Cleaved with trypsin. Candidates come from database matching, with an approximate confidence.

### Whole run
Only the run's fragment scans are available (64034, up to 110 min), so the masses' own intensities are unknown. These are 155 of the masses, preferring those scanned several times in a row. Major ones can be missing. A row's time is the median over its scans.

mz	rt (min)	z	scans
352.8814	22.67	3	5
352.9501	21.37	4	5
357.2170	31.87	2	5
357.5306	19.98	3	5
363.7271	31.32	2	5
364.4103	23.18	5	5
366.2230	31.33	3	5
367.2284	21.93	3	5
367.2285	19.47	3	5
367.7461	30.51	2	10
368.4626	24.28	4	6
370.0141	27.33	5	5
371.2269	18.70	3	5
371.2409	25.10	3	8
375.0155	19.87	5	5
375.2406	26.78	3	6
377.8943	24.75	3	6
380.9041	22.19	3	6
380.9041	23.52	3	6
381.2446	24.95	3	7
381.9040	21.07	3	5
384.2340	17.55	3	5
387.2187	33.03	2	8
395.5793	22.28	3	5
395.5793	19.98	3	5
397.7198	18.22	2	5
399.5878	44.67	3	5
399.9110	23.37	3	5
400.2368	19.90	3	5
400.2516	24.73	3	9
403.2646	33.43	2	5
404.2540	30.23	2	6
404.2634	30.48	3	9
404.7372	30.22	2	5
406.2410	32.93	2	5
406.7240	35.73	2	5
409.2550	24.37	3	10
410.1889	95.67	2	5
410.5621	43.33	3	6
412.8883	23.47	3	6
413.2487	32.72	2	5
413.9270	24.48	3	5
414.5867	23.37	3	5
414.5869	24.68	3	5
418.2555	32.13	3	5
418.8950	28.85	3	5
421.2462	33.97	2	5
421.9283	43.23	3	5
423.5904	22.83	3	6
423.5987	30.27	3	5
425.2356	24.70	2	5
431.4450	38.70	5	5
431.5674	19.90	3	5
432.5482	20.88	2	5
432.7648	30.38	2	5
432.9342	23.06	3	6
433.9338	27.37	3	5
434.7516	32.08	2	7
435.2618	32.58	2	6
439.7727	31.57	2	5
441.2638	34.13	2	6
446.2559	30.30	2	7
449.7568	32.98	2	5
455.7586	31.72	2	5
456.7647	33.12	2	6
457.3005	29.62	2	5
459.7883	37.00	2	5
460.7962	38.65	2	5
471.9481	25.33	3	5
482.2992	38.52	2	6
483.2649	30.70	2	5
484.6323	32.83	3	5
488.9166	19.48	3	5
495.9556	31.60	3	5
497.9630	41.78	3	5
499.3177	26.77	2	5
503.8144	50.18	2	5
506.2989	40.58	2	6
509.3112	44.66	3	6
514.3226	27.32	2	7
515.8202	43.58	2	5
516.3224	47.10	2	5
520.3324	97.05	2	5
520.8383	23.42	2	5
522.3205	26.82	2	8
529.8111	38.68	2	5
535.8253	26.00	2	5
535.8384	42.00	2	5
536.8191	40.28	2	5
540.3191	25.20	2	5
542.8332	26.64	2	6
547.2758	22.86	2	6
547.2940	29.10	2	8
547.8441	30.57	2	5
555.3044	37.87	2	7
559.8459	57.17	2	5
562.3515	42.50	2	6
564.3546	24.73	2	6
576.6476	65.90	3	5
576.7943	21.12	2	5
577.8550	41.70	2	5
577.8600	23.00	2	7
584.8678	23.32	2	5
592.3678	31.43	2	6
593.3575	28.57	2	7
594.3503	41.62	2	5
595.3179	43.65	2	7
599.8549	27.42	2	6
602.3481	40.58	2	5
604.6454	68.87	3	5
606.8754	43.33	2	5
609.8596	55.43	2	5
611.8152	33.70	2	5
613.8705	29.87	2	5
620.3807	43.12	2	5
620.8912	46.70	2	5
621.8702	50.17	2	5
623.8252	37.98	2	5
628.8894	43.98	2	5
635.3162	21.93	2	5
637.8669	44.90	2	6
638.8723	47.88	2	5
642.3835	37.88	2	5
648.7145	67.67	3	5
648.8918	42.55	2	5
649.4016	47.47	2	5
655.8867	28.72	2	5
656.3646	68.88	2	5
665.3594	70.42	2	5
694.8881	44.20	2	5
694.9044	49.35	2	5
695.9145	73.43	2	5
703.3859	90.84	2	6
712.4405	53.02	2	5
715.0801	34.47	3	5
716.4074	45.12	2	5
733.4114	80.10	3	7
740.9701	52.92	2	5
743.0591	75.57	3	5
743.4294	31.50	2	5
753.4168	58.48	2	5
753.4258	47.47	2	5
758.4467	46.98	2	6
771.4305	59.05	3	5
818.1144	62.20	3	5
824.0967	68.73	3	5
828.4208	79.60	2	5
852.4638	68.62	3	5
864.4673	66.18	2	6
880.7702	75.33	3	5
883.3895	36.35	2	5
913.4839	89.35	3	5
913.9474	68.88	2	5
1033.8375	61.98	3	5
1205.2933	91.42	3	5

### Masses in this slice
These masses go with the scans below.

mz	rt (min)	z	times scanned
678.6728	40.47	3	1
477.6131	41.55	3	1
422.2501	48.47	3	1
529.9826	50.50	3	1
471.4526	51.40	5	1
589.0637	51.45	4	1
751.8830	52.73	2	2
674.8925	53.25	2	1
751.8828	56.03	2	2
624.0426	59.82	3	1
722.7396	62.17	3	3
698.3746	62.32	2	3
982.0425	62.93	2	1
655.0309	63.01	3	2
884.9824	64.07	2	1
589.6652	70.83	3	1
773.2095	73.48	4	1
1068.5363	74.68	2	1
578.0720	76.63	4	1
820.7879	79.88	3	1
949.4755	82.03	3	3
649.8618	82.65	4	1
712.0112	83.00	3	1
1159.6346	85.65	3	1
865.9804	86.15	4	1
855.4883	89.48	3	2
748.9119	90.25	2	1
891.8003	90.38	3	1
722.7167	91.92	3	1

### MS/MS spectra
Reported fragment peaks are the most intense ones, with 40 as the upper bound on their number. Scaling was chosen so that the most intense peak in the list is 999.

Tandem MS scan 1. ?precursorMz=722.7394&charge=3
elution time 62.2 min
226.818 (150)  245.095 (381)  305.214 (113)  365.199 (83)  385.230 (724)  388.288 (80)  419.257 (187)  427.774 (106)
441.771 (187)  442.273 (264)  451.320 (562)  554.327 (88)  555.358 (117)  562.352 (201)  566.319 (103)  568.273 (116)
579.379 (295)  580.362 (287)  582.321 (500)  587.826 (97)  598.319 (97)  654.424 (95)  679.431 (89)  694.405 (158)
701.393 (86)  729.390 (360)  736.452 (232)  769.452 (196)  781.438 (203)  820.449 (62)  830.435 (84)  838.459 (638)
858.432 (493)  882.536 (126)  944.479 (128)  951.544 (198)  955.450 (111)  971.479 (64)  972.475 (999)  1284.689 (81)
Peptide call: [+304.2071]-HLVDLYQ[+0.9840]QQGVEK[+304.2071]
Confidence: high
Other candidates: [+304.2071]-HLVDLYQQQ[+0.9840]GVEK[+304.2071] [very low]; [+304.2071]-HLVDLYQQ[+0.9840]QGVEK[+304.2071] [very low]
Fragment ions, assuming the first:
y1	451.320
y2	580.362
y3	679.431
y4	736.452
b1	442.273
b2	555.358
b3	654.424
b4	769.452
b4^2	385.230
b5	882.536
b5^2	441.771
b7^2	587.826
y2-H2O	562.352
intact tag	305.214

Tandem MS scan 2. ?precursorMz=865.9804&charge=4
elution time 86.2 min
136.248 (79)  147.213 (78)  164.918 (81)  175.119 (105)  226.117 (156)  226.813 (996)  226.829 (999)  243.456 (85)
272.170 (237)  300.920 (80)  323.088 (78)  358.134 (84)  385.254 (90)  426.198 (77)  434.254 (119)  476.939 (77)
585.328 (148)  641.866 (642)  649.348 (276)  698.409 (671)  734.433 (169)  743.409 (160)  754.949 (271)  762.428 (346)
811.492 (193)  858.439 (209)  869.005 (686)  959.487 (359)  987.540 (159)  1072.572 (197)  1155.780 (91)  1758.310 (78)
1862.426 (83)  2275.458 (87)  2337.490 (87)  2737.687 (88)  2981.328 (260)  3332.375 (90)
Peptide call: [+304.2071]-MK[+304.2071]DDAIIILDPVNQDVITDGLNNGIR
Confidence: high
Other candidates: none in contention
Fragment ions:
y1	175.119
y7	743.409
y8	858.439
y9	959.487
y10	1072.572
b5^2	585.328
b6^2	641.866
b7^2	698.409
b8^2	754.949
b9^2	811.492
b10^2	869.005
internal NQD	358.134
internal DPVN	426.198

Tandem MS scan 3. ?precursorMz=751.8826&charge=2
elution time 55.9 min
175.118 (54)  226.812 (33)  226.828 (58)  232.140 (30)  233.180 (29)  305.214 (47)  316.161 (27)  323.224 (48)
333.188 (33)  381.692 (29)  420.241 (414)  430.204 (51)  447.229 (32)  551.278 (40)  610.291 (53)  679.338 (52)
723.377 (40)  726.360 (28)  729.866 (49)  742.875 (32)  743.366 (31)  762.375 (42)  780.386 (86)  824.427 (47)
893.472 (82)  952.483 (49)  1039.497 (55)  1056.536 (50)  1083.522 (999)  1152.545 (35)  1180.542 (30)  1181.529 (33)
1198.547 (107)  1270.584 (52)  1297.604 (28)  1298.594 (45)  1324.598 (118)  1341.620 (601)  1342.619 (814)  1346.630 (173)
Peptide call: [+304.2071]-N[+0.9840]MQTLYNTGR
Confidence: very high
Other candidates: none in contention
Fragment ions:
y1	175.118
y2	232.140
y3	333.188
y4	447.229
y5	610.291
y6	723.377
y7	824.427
y8	952.483
y9	1083.522
b1	420.241
b2	551.278
b3	679.338
b4	780.386
b5	893.472
b6	1056.536
y3-NH3	316.161
y4-NH3	430.204
b4-H2O	762.375
b6-NH3	1039.497
parent-H2O^2	742.875
parent-NH3^2	743.366
intact tag	305.214

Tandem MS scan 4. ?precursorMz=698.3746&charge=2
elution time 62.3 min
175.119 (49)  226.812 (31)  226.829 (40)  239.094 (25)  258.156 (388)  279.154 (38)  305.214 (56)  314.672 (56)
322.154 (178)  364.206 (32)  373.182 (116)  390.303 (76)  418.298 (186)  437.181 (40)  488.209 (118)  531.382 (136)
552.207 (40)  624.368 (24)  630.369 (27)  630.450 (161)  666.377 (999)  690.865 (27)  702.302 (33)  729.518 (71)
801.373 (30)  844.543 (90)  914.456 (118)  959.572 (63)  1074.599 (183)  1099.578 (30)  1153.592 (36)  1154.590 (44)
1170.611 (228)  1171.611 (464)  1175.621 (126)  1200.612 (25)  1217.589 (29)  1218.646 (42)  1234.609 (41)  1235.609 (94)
Peptide call: [+304.2071]-ILVVDDDM[+15.9949]R
Confidence: very high
Other candidates: none in contention
Fragment ions:
y1	175.119
y2	322.154
y3	437.181
y4	552.207
b1	418.298
b2	531.382
b3	630.450
b4	729.518
b5	844.543
b6	959.572
b7	1074.599
y2-CH4SO	258.156
y3-CH4SO	373.182
y4-CH4SO	488.209
y6-CH4SO	702.302
y7-CH4SO	801.373
y8-CH4SO	914.456
a1	390.303
parent-CH4SO^2	666.377
intact tag	305.214

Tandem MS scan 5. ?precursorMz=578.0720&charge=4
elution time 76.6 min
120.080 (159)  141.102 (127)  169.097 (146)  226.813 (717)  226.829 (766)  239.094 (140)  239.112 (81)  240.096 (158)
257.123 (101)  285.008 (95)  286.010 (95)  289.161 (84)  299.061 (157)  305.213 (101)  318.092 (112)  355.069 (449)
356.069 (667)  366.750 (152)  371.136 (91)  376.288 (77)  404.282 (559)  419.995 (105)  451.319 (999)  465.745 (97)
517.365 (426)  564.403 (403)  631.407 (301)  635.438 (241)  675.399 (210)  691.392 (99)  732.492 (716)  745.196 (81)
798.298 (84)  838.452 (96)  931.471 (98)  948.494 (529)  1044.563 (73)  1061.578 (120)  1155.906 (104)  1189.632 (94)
Peptide call: [+304.2071]-VLNSDDIQQMEPALK[+304.2071]
Confidence: very high
Other candidates: none in contention
Fragment ions:
y1	451.319
y2	564.403
y3	635.438
y4	732.492
y4^2	366.750
b1	404.282
b2	517.365
b3	631.407
b6	948.494
b7	1061.578
b8	1189.632
b6-NH3	931.471
a1	376.288
internal PA-CO	141.102
internal PA	169.097
internal QQ	257.123
internal SDD	318.092
intact tag	305.213

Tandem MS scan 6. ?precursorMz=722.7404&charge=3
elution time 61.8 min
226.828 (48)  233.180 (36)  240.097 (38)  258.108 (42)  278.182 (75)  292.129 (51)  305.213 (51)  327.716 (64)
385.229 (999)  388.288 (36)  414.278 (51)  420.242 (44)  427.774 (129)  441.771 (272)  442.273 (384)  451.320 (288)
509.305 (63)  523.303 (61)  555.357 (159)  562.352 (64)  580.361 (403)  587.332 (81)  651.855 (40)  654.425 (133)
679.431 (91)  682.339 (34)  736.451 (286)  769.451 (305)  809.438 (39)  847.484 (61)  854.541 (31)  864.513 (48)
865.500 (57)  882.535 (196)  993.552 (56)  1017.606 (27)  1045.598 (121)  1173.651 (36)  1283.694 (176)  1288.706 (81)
Same precursor as scan 1 and at about the same time. A modification may sit on another residue here, which would move the fragments between the two sites. Shared peaks include that scan's b4, b4^2, b5, b5^2, y1, y2, y3 and y4.
Peptide call: [+304.2071]-HLVDLYQQ[+0.9840]QGVEK[+304.2071]
Confidence: high
Other candidates: [+304.2071]-HLVDLYQQQ[+0.9840]GVEK[+304.2071] [very low]
Fragment ions, assuming the first:
y1	451.320
y2	580.361
y3	679.431
y4	736.451
y5	864.513
y6	993.552
b1	442.273
b2	555.357
b2^2	278.182
b3	654.425
b3^2	327.716
b4	769.451
b4^2	385.229
b5	882.535
b5^2	441.771
b6	1045.598
b6^2	523.303
b7	1173.651
b7^2	587.332
b8^2	651.855
y2-H2O	562.352
y5-NH3	847.484
a1	414.278
a5	854.541
a6	1017.606
internal QQ[+0.9840]	258.108
internal YQ	292.129
intact tag	305.213

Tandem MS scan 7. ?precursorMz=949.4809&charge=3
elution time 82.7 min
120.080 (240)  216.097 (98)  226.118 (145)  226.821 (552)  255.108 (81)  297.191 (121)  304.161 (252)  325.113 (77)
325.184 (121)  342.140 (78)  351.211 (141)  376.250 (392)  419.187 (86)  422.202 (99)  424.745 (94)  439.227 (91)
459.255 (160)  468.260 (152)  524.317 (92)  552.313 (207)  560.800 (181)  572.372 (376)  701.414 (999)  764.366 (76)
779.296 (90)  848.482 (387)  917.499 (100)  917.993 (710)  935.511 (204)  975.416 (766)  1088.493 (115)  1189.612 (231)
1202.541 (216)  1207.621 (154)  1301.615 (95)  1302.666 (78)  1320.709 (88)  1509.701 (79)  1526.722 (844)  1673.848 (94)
Peptide call: [+304.2071]-APVEFSQGSIPGAVNLPVMNDDER
Confidence: very high
Other candidates: none in contention
Fragment ions:
y2	304.161
y3	419.187
y6	779.296
y8	975.416
y9	1088.493
y10	1202.541
y11	1301.615
y14	1526.722
b1	376.250
b3	572.372
b4	701.414
b5	848.482
b6	935.511
b9	1207.621
b10	1320.709
y14-NH3	1509.701
b6-H2O	917.499
b9-H2O	1189.612
internal SQ	216.097
internal PGA	226.118
internal NLP	325.184
internal PGAVN	439.227
internal PGAVNL	552.313
Imm-F	120.080

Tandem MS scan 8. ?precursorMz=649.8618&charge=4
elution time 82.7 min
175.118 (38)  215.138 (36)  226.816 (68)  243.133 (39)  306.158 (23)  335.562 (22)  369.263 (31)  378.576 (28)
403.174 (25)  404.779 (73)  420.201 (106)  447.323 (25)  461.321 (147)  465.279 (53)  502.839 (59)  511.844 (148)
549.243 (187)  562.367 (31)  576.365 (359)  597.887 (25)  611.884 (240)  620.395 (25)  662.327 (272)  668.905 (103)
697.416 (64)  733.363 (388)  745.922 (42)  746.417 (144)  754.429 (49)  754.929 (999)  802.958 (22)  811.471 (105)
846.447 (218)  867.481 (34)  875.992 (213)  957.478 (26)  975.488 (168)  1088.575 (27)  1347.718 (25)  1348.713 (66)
Peptide call: [+304.2071]-K[+304.2071]ALTEANGDIELAIENMR
Confidence: very high
Other candidates: none in contention
Fragment ions:
y1	175.118
y2	306.158
y3	420.201
y4	549.243
y5	662.327
y6	733.363
y7	846.447
y8	975.488
y9	1088.575
b1^2	369.263
b2^2	404.779
b3^2	461.321
b4^2	511.844
b5^2	576.365
b6^2	611.884
b7^2	668.905
b8^2	697.416
b9^2	754.929
b10^2	811.471
b11^2	875.992
y3-NH3	403.174
y8-H2O	957.478
b4-H2O^2	502.839
b9-H2O^2	745.922
b9-NH3^2	746.417
b10-NH3^2	802.958
b11-NH3^2	867.481
internal LT	215.138
internal IE	243.133

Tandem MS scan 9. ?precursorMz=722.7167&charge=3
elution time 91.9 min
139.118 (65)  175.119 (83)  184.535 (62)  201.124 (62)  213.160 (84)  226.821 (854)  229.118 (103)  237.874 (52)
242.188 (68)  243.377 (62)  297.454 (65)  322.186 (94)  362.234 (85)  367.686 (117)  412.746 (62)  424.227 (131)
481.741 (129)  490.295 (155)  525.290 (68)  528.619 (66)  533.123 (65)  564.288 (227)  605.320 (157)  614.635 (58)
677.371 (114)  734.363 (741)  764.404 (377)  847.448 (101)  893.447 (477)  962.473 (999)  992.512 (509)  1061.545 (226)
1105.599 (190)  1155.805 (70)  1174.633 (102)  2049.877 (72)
Peptide call: [+304.2071]-GQDELDVLVESINQFR
Confidence: very high
Other candidates: none in contention
Fragment ions:
y1	175.119
y2	322.186
y4	564.288
y5	677.371
y6	764.404
y7	893.447
y8	992.512
y9	1105.599
b1	362.234
b2	490.295
b3	605.320
b4	734.363
b5	847.448
b6	962.473
b7	1061.545
b8	1174.633
internal SI	201.124
internal VL	213.160
internal LD	229.118

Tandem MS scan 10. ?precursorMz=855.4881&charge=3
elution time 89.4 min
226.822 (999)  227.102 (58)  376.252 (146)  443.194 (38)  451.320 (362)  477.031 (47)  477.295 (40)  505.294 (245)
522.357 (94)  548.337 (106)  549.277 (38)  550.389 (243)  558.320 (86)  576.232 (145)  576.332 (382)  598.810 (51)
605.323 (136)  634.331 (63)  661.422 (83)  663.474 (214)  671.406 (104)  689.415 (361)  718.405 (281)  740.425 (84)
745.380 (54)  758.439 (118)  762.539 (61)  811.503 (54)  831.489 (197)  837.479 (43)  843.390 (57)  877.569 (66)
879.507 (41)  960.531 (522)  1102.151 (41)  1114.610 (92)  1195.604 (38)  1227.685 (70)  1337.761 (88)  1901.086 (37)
Peptide call: [+304.2071]-GENILEPGLPESFN[+0.9840]VLVK[+304.2071]
Confidence: very high
Other candidates: none in contention
Fragment ions:
y1	451.320
y2	550.389
y3	663.474
y4	762.539
y5	877.569
y9	1337.761
b3	605.323
b4	718.405
b5	831.489
b6	960.531
b8	1114.610
b9	1227.685
internal PESFN[+0.9840]	576.232

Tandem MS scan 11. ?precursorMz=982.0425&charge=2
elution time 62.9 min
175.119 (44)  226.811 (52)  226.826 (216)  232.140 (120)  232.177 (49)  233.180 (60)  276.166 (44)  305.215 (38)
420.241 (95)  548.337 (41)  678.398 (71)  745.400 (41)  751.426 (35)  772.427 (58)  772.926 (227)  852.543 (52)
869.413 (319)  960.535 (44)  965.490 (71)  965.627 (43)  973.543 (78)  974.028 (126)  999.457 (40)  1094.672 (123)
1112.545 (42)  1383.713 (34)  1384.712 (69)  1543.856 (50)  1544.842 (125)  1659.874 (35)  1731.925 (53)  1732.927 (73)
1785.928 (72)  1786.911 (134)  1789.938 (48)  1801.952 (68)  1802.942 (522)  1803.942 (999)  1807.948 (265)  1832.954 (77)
Peptide call: [+304.2071]-DK[+304.2071]LEPYFTEGR
Confidence: very high
Other candidates: none in contention
Fragment ions:
y1	175.119
y2	232.140
y7	869.413
y10	1543.856
y10^2	772.427
b1	420.241
b2	852.543
b3	965.627
b4	1094.672
b7^2	751.426
intact tag	305.215

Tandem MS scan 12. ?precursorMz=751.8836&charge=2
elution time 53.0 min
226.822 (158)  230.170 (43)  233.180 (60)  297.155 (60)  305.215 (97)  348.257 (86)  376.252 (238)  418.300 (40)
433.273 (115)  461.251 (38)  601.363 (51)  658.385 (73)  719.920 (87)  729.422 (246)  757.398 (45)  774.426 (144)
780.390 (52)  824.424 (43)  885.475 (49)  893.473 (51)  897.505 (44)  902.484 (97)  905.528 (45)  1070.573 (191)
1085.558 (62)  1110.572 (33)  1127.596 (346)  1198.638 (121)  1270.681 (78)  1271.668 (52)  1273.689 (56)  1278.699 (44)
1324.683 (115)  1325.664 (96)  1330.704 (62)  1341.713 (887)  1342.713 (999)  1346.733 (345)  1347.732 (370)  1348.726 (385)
Same precursor as scan 3, but 3 min earlier. A modification may sit on another residue here, which would move the fragments between the two sites. Recurring here: that scan's b4, b5 and y7.
Peptide call: [+304.2071]-NMQ[+0.9840]TLYNTGR
Confidence: low
Other candidates: [+304.2071]-N[+0.9840]MQTLYNTGR [very low]
Fragment ions, assuming the first:
y7	824.424
b4	780.390
b5	893.473
intact tag	305.215

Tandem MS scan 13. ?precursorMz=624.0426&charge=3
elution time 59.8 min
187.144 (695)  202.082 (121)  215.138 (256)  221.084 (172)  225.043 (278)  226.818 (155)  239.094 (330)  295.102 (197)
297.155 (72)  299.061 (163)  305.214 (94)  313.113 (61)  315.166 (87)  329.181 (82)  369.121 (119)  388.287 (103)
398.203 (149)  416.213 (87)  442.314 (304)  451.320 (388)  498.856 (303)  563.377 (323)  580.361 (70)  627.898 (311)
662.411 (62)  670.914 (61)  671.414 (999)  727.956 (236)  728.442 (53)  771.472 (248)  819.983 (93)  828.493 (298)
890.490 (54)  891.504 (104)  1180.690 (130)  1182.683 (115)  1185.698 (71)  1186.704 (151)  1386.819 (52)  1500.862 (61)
Peptide call: TLNSLSEELK[+304.2071]K[+304.2071]
Confidence: very high
Other candidates: none in contention
Fragment ions:
y1	451.320
y2^2	442.314
y3^2	498.856
y4^2	563.377
y5^2	627.898
y6^2	671.414
y7^2	727.956
y8^2	771.472
y9^2	828.493
b2	215.138
b3	329.181
b4	416.213
y6-H2O^2	662.411
y9-NH3^2	819.983
b4-H2O	398.203
a2	187.144
internal NS	202.082
internal LNS-H2O	297.155
internal LNS	315.166
intact tag	305.214

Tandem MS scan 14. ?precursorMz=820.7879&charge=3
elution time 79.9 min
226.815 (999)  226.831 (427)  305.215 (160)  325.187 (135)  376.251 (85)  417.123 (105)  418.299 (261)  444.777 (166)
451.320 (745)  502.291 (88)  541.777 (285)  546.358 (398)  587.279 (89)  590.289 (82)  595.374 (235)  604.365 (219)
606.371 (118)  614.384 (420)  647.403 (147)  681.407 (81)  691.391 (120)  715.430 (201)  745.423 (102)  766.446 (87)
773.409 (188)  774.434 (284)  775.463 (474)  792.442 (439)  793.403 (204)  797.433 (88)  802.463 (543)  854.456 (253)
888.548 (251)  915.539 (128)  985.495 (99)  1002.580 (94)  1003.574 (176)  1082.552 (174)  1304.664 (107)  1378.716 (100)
Peptide call: [+304.2071]-IQTQLDADDQLLSTYK[+304.2071]
Confidence: very high
Other candidates: none in contention
Fragment ions:
y1	451.320
y2	614.384
y3	715.430
y4	802.463
y5	915.539
b1	418.299
b2	546.358
b3	647.403
b4	775.463
b5	888.548
b6	1003.574
b9	1304.664
internal DADD	417.123
intact tag	305.215

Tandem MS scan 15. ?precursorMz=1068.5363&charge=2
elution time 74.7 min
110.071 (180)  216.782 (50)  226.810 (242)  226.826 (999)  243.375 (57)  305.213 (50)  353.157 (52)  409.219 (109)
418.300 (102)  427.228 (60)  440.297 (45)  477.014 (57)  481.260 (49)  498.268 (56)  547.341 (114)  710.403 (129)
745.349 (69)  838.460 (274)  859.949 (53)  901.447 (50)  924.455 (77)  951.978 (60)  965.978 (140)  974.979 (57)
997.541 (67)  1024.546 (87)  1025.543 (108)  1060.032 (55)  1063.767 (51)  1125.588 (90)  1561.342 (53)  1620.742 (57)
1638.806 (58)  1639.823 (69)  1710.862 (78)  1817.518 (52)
Peptide call: [+304.2071]-LEYQWTNNIGDAHTIG
Confidence: very high
Other candidates: none in contention
Fragment ions:
y4	427.228
y5	498.268
b1	418.300
b2	547.341
b3	710.403
b4	838.460
b5	1024.546
b6	1125.588
b11	1638.806
y4-H2O	409.219
parent-NH3^2	1060.032
Imm-H	110.071
intact tag	305.213
b5 iso1	1025.543
b11 iso1	1639.823

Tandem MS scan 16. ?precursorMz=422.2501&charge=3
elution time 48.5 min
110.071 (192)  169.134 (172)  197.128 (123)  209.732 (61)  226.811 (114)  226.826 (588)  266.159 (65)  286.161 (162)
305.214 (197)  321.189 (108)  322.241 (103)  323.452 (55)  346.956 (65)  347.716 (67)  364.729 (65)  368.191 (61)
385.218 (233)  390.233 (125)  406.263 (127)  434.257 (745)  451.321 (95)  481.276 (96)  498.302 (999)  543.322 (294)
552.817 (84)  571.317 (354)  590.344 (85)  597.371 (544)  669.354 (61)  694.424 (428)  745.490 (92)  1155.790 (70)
Peptide call: [+304.2071]-EHPVLLN[-17.0265]R
Confidence: moderate
Other candidates: none in contention
Fragment ions:
y3	385.218
y4	498.302
y5	597.371
y6	694.424
y6^2	347.716
b1	434.257
b2	571.317
b2^2	286.161
y3-NH3	368.191
y4-NH3	481.276
a1	406.263
a2	543.322
internal PV-CO	169.134
internal PV	197.128
Imm-H	110.071
intact tag	305.214

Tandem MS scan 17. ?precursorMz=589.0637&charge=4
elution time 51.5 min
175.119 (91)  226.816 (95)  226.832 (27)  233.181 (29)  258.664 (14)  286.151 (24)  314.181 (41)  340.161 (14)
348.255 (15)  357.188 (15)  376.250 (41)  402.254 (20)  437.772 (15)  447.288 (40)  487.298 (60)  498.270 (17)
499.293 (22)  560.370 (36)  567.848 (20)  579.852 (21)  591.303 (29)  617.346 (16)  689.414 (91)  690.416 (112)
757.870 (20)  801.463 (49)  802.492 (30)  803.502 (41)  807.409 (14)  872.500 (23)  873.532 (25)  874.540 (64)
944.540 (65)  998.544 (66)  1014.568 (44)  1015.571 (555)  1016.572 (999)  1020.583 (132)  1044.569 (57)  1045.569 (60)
Peptide call: [+304.2071]-GHQLVAFDADHIRPTTDR
Confidence: high
Other candidates: none in contention
Fragment ions:
y1	175.119
y8^2	498.270
y10^2	591.303
y13^2	757.870
y14^2	807.409
b2	499.293
b3^2	314.181
Further peaks fit a co-eluting peptide: [+304.2071]-AAIELAQR (2+, m/z 588.36): b2 447.288, y4 487.298, b3 560.370, b4 689.414, b5 802.492, b6 873.532

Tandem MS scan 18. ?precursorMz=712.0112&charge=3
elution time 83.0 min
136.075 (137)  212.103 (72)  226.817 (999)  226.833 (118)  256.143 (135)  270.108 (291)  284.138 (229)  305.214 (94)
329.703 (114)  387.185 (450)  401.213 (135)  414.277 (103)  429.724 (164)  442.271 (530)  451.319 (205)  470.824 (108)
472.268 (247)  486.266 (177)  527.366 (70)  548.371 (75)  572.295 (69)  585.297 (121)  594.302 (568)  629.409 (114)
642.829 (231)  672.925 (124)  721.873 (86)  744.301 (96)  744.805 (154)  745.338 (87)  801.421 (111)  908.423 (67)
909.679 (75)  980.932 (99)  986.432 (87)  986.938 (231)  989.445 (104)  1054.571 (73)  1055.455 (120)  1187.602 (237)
Peptide call: [+304.2071]-HPFDGITDPWYNPGDV
Confidence: high
Other candidates: none in contention
Fragment ions:
y4	387.185
b1	442.271
b4	801.421
b4^2	401.213
b5^2	429.724
b6^2	486.266
b8	1187.602
b8^2	594.302
b9^2	642.829
b8-H2O^2	585.297
a1	414.277
internal NP	212.103
internal PW-CO	256.143
internal PGD	270.108
internal PW	284.138
Imm-Y	136.075
intact tag	305.214

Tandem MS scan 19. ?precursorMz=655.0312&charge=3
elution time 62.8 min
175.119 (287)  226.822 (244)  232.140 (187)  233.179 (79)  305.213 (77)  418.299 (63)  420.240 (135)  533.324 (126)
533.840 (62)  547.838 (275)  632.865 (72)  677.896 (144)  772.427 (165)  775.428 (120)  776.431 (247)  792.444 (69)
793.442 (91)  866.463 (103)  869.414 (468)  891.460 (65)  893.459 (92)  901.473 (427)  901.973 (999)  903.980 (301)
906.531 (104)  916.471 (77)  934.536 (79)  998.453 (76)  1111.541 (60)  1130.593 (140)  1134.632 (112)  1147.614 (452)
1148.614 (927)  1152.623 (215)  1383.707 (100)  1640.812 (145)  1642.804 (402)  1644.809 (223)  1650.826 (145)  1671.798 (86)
The same neutral mass as scan 11, at another charge and at about the same time. Shared peaks include scan 11's b1, y1, y2, y7 and y10^2.
Peptide call: [+304.2071]-DK[+304.2071]LEPYFTEGR
Confidence: very high
Other candidates: none in contention
Fragment ions:
y1	175.119
y2	232.140
y7	869.414
y8	998.453
y9	1111.541
y10^2	772.427
b1	420.240
b4^2	547.838
b6^2	677.896
b8-NH3^2	793.442
intact tag	305.213

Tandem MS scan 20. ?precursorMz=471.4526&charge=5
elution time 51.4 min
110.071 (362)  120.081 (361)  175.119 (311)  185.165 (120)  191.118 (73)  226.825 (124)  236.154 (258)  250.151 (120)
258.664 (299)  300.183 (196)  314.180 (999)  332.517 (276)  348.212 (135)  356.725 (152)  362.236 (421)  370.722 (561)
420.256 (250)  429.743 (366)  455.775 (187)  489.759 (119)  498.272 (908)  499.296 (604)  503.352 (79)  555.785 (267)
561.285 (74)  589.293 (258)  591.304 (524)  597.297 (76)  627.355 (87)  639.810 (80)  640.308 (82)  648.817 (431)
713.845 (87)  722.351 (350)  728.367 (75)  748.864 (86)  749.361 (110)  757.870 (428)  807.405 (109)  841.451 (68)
Same neutral mass as scan 17, in a different charge state and at about the same time. Recurring here: scan 17's b2, b3^2, y1, y8^2, y10^2, y13^2 and y14^2.
Peptide call: [+304.2071]-GHQLVAFDADHIRPTTDR
Confidence: very high
Other candidates: none in contention
Fragment ions:
y1	175.119
y5	589.293
y7^2	429.743
y8^2	498.272
y8^3	332.517
y9^2	555.785
y10^2	591.304
y11^2	648.817
y12^2	722.351
y13^2	757.870
y14^2	807.405
b1	362.236
b2	499.296
b2^2	250.151
b3	627.355
b3^2	314.180
b4^2	370.722
b5^2	420.256
b6^2	455.775
y6-NH3	728.367
y7-NH3	841.451
y8-NH3^2	489.759
y11-H2O^2	639.810
y11-NH3^2	640.308
y13-H2O^2	748.864
y13-NH3^2	749.361
Imm-H	110.071
Imm-F	120.081

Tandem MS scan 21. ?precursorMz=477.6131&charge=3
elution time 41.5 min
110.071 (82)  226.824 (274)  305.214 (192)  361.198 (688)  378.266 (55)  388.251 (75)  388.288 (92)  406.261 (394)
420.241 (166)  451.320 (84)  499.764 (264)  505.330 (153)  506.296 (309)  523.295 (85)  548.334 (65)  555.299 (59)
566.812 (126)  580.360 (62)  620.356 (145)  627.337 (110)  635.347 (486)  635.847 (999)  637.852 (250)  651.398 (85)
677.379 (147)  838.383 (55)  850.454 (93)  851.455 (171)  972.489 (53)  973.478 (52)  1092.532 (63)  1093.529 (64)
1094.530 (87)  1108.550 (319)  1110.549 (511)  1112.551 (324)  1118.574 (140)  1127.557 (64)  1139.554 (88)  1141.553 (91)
Peptide call: [+304.2071]-DGFRAEK[+304.2071]
Confidence: high
Other candidates: none in contention
Fragment ions:
y1	451.320
y2	580.360
y3	651.398
y6^2	506.296
b1	420.241
b5	851.455
intact tag	305.214

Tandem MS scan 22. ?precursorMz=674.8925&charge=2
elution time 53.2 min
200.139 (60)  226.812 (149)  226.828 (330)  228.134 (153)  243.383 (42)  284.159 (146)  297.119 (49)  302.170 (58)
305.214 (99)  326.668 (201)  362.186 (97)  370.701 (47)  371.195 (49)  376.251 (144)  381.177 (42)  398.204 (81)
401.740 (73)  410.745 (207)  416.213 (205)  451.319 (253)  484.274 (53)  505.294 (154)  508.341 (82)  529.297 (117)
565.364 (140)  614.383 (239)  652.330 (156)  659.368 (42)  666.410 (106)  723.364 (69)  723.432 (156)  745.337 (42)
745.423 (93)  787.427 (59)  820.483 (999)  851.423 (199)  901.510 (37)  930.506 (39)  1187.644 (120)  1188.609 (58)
Peptide call: STLNIPGTGGK[+304.2071]
Confidence: very high
Other candidates: none in contention
Fragment ions:
y1	451.319
y2	508.341
y3	565.364
y4	666.410
y5	723.432
y6	820.483
y6^2	410.745
b3	302.170
b4	416.213
b5	529.297
y6-H2O^2	401.740
b3-H2O	284.159
b4-H2O	398.204
internal LN-CO	200.139
internal LN	228.134
intact tag	305.214

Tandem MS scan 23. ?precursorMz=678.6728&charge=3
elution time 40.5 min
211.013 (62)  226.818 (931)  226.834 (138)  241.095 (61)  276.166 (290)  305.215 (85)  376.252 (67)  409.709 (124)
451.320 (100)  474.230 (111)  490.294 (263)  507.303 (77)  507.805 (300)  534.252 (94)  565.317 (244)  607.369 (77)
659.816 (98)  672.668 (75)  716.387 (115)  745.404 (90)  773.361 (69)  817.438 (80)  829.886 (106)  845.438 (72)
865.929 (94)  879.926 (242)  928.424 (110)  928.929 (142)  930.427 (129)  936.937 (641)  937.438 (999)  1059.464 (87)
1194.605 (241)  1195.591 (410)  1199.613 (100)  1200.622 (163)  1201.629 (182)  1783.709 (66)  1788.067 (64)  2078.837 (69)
Peptide call: [+304.2071]-ANPEQ[+0.9840]LEEQREETR
Confidence: very high
Other candidates: none in contention
Fragment ions:
y2	276.166
y4	534.252
y6^2	409.709
y7^2	474.230
y10^2	659.816
y13^2	829.886
b1	376.252
b2	490.294
b4	716.387
b5	845.438
b12^2	879.926
y7-NH3	930.427
y8-NH3	1059.464
a5	817.438
parent-H2O^3	672.668
intact tag	305.215

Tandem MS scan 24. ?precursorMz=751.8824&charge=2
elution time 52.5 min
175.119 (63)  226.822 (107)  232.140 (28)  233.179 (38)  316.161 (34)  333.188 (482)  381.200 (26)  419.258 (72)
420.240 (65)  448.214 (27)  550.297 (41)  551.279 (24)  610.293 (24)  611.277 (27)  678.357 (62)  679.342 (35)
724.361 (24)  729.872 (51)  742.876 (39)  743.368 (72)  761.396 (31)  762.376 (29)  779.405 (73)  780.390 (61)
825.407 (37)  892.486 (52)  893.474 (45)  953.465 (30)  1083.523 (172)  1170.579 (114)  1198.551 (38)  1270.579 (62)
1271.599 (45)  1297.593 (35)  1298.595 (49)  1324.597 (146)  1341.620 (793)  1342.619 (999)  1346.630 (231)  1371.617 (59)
Same precursor as scan 3, but 3 min earlier. A modification may sit on another residue here, which would move the fragments between the two sites. Recurring here: that scan's y1, y2 and y3.
Peptide call: [+304.2071]-NMQTLYN[+0.9840]TGR
Confidence: very high
Other candidates: none in contention
Fragment ions:
y1	175.119
y2	232.140
y3	333.188
y4	448.214
y5	611.277
y6	724.361
y7	825.407
y8	953.465
b1	419.258
b2	550.297
b3	678.357
b4	779.405
b5	892.486
b7	1170.579
y3-NH3	316.161
b4-H2O	761.396
b4-NH3	762.376
parent-H2O^2	742.876
parent-NH3^2	743.368

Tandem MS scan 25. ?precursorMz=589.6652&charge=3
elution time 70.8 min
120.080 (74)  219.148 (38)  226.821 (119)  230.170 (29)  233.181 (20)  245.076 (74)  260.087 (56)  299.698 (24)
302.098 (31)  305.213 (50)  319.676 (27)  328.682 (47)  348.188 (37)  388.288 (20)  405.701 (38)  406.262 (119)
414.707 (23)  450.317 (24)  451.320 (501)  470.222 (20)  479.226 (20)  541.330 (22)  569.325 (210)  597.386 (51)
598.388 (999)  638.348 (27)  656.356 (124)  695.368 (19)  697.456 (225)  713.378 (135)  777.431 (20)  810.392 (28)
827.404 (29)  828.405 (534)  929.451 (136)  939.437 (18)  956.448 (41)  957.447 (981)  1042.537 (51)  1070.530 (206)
Peptide call: [+304.2071]-TYSGDELVFK[+304.2071]
Confidence: very high
Other candidates: none in contention
Fragment ions:
y1	451.320
y2	598.388
y2^2	299.698
y3	697.456
b1	406.262
b2	569.325
b3	656.356
b4	713.378
b5	828.405
b6	957.447
b7	1070.530
b3-H2O	638.348
b4-H2O	695.368
b5-H2O	810.392
b6-H2O	939.437
a2	541.330
a6	929.451
a7	1042.537
internal DE	245.076
internal SGD	260.087
internal GDE	302.098
Imm-F	120.080
intact tag	305.213

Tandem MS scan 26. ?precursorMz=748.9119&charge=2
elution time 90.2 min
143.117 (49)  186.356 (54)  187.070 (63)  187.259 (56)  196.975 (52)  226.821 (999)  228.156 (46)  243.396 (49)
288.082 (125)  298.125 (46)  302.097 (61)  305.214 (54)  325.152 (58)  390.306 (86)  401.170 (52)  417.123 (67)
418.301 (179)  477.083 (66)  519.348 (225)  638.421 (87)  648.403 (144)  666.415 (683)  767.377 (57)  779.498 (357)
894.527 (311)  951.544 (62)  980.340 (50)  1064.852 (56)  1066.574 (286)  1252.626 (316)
Peptide call: [+304.2071]-ITFIDGDEGIL
Confidence: very high
Other candidates: none in contention
Fragment ions:
b1	418.301
b2	519.348
b3	666.415
b4	779.498
b5	894.527
b6	951.544
b7	1066.574
b9	1252.626
b3-H2O	648.403
a1	390.306
a3	638.421
internal EG	187.070
internal DGD	288.082
internal GDE	302.097
internal IDGD	401.170
internal DGDE	417.123
intact tag	305.214

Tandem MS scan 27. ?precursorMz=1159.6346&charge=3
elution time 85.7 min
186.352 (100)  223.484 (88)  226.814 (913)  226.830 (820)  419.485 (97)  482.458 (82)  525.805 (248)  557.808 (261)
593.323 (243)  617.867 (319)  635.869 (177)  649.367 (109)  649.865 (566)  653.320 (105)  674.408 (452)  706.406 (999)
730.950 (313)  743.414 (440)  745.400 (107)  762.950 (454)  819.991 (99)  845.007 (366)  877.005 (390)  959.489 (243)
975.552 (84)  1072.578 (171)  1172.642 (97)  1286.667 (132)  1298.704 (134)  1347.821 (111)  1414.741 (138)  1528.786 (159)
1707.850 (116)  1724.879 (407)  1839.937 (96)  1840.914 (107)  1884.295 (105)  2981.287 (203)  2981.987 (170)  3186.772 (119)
Compared with scan 2, this peptide measures about 15.99 Da heavier. The peaks in common include scan 2's y7, y9 and y10. Shifted by that mass, divided by the ion's charge: that scan's b5^2 to 593.323, b6^2 to 649.865, b7^2 to 706.406, b8^2 to 762.950, b10^2 to 877.005.
Peptide call: [+304.2071]-M[+15.9949]K[+304.2071]DDAIIILDPVNQDVITDGLNNGIR
Confidence: very high
Other candidates: none in contention
Fragment ions:
y7	743.414
y9	959.489
y10	1072.578
y12	1286.667
y13	1414.741
y14	1528.786
y16	1724.879
y17	1839.937
b4^2	557.808
b5^2	593.323
b6	1298.704
b6^2	649.865
b7^2	706.406
b8^2	762.950
b10^2	877.005
y16-NH3	1707.850
internal PVNQDV	653.320

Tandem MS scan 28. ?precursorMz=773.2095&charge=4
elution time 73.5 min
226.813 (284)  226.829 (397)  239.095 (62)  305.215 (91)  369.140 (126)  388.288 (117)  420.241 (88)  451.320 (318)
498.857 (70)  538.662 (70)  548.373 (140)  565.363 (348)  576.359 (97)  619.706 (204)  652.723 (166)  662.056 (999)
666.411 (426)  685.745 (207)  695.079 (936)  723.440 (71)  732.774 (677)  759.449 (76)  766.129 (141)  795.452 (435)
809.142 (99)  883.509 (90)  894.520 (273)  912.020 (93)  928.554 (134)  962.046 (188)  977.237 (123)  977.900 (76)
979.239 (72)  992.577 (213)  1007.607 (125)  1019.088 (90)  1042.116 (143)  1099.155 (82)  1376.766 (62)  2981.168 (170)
Peptide call: [+304.2071]-DAK[+304.2071]K[+304.2071]EEIEQVLVETNK[+304.2071]
Confidence: very high
Other candidates: none in contention
Fragment ions:
y1	451.320
y2	565.363
y3	666.411
y4	795.452
y5	894.520
y6	1007.607
b1	420.241
b6^3	538.662
b7^3	576.359
b8^2	928.554
b9^2	992.577
b9^3	662.056
b10^2	1042.116
b10^3	695.079
b11^3	732.774
intact tag	305.215

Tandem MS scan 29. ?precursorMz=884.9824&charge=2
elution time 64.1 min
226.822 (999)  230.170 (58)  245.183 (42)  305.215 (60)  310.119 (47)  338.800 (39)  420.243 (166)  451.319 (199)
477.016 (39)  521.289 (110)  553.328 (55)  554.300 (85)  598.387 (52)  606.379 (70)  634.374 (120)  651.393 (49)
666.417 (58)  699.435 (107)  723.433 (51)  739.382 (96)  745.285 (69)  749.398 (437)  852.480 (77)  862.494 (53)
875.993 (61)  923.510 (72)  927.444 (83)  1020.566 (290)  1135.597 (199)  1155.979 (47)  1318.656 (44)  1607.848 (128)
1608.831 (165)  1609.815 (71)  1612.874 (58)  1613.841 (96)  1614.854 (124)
Peptide call: [+304.2071]-DTIN[+0.9840]GTYTFK[+304.2071]
Confidence: very high
Other candidates: none in contention
Fragment ions:
y1	451.319
y2	598.387
y3	699.435
y4	862.494
y6	1020.566
y7	1135.597
b1	420.243
b2	521.289
b3	634.374
b4	749.398
b9	1318.656
a3	606.379
intact tag	305.215

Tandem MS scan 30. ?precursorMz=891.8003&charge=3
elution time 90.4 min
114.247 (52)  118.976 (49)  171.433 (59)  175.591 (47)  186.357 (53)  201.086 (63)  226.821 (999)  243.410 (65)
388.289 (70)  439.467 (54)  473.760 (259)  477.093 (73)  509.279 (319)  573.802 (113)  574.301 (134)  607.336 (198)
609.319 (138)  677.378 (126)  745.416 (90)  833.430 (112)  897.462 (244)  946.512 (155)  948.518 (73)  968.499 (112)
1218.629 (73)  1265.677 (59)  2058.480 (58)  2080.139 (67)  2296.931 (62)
Peptide call: [+304.2071]-NTSPEIAEAIFEVAGYD[-18.0106]EK[+304.2071]
Confidence: very low
Other candidates: [+304.2071]-NTSPEIAEAIFEVAGYDE[-18.0106]K[+304.2071] [very low]
Fragment ions, assuming the first:
y3	677.378
y5	897.462
y6	968.499
b3	607.336
b5	833.430
b6	946.512

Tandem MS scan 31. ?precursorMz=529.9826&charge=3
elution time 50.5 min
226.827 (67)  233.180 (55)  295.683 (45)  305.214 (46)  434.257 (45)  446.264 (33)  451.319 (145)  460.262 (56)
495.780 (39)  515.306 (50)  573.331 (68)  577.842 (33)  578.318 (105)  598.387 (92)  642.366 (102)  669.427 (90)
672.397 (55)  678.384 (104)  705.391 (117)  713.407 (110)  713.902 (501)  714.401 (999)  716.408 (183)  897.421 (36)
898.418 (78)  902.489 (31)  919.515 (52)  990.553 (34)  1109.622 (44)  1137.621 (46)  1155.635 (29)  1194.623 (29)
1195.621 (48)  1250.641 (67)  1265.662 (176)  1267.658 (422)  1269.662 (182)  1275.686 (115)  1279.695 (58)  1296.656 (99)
Peptide call: [+304.2071]-ERVTEAFK[+304.2071]
Confidence: very high
Other candidates: none in contention
Fragment ions:
y1	451.319
y2	598.387
y3	669.427
y7^2	577.842
b1	434.257
b2^2	295.683
b5	919.515
b5^2	460.262
b6	990.553
b6^2	495.780
b7	1137.621
b2-NH3	573.331
b3-NH3	672.397
b5-NH3	902.489
a7	1109.622
intact tag	305.214

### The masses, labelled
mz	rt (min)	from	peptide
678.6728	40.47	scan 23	[+304.2071]-ANPEQ[+0.9840]LEEQREETR
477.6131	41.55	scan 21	[+304.2071]-DGFRAEK[+304.2071]
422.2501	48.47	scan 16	[+304.2071]-EHPVLLN[-17.0265]R (uncertain)
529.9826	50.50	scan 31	[+304.2071]-ERVTEAFK[+304.2071]
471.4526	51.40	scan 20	[+304.2071]-GHQLVAFDADHIRPTTDR
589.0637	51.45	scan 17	[+304.2071]-GHQLVAFDADHIRPTTDR
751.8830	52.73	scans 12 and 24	[+304.2071]-NMQTLYN[+0.9840]TGR
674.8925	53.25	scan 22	STLNIPGTGGK[+304.2071]
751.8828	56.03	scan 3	[+304.2071]-N[+0.9840]MQTLYNTGR
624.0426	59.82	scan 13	TLNSLSEELK[+304.2071]K[+304.2071]
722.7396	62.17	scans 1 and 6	[+304.2071]-HLVDLYQQ[+0.9840]QGVEK[+304.2071] (site uncertain)
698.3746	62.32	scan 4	[+304.2071]-ILVVDDDM[+15.9949]R
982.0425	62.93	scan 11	[+304.2071]-DK[+304.2071]LEPYFTEGR
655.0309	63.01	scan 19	[+304.2071]-DK[+304.2071]LEPYFTEGR
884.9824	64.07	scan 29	[+304.2071]-DTIN[+0.9840]GTYTFK[+304.2071]
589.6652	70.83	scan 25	[+304.2071]-TYSGDELVFK[+304.2071]
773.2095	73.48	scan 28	[+304.2071]-DAK[+304.2071]K[+304.2071]EEIEQVLVETNK[+304.2071]
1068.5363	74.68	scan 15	[+304.2071]-LEYQWTNNIGDAHTIG
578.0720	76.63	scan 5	[+304.2071]-VLNSDDIQQMEPALK[+304.2071]
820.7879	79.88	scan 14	[+304.2071]-IQTQLDADDQLLSTYK[+304.2071]
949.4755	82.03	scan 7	[+304.2071]-APVEFSQGSIPGAVNLPVMNDDER
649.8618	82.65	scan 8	[+304.2071]-K[+304.2071]ALTEANGDIELAIENMR
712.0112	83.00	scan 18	[+304.2071]-HPFDGITDPWYNPGDV
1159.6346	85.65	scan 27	[+304.2071]-M[+15.9949]K[+304.2071]DDAIIILDPVNQDVITDGLNNGIR
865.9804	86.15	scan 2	[+304.2071]-MK[+304.2071]DDAIIILDPVNQDVITDGLNNGIR
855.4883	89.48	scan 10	[+304.2071]-GENILEPGLPESFN[+0.9840]VLVK[+304.2071]
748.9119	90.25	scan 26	[+304.2071]-ITFIDGDEGIL
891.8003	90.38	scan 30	[+304.2071]-NTSPEIAEAIFEVAGYD[-18.0106]EK[+304.2071] (only a guess)
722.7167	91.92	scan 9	[+304.2071]-GQDELDVLVESINQFR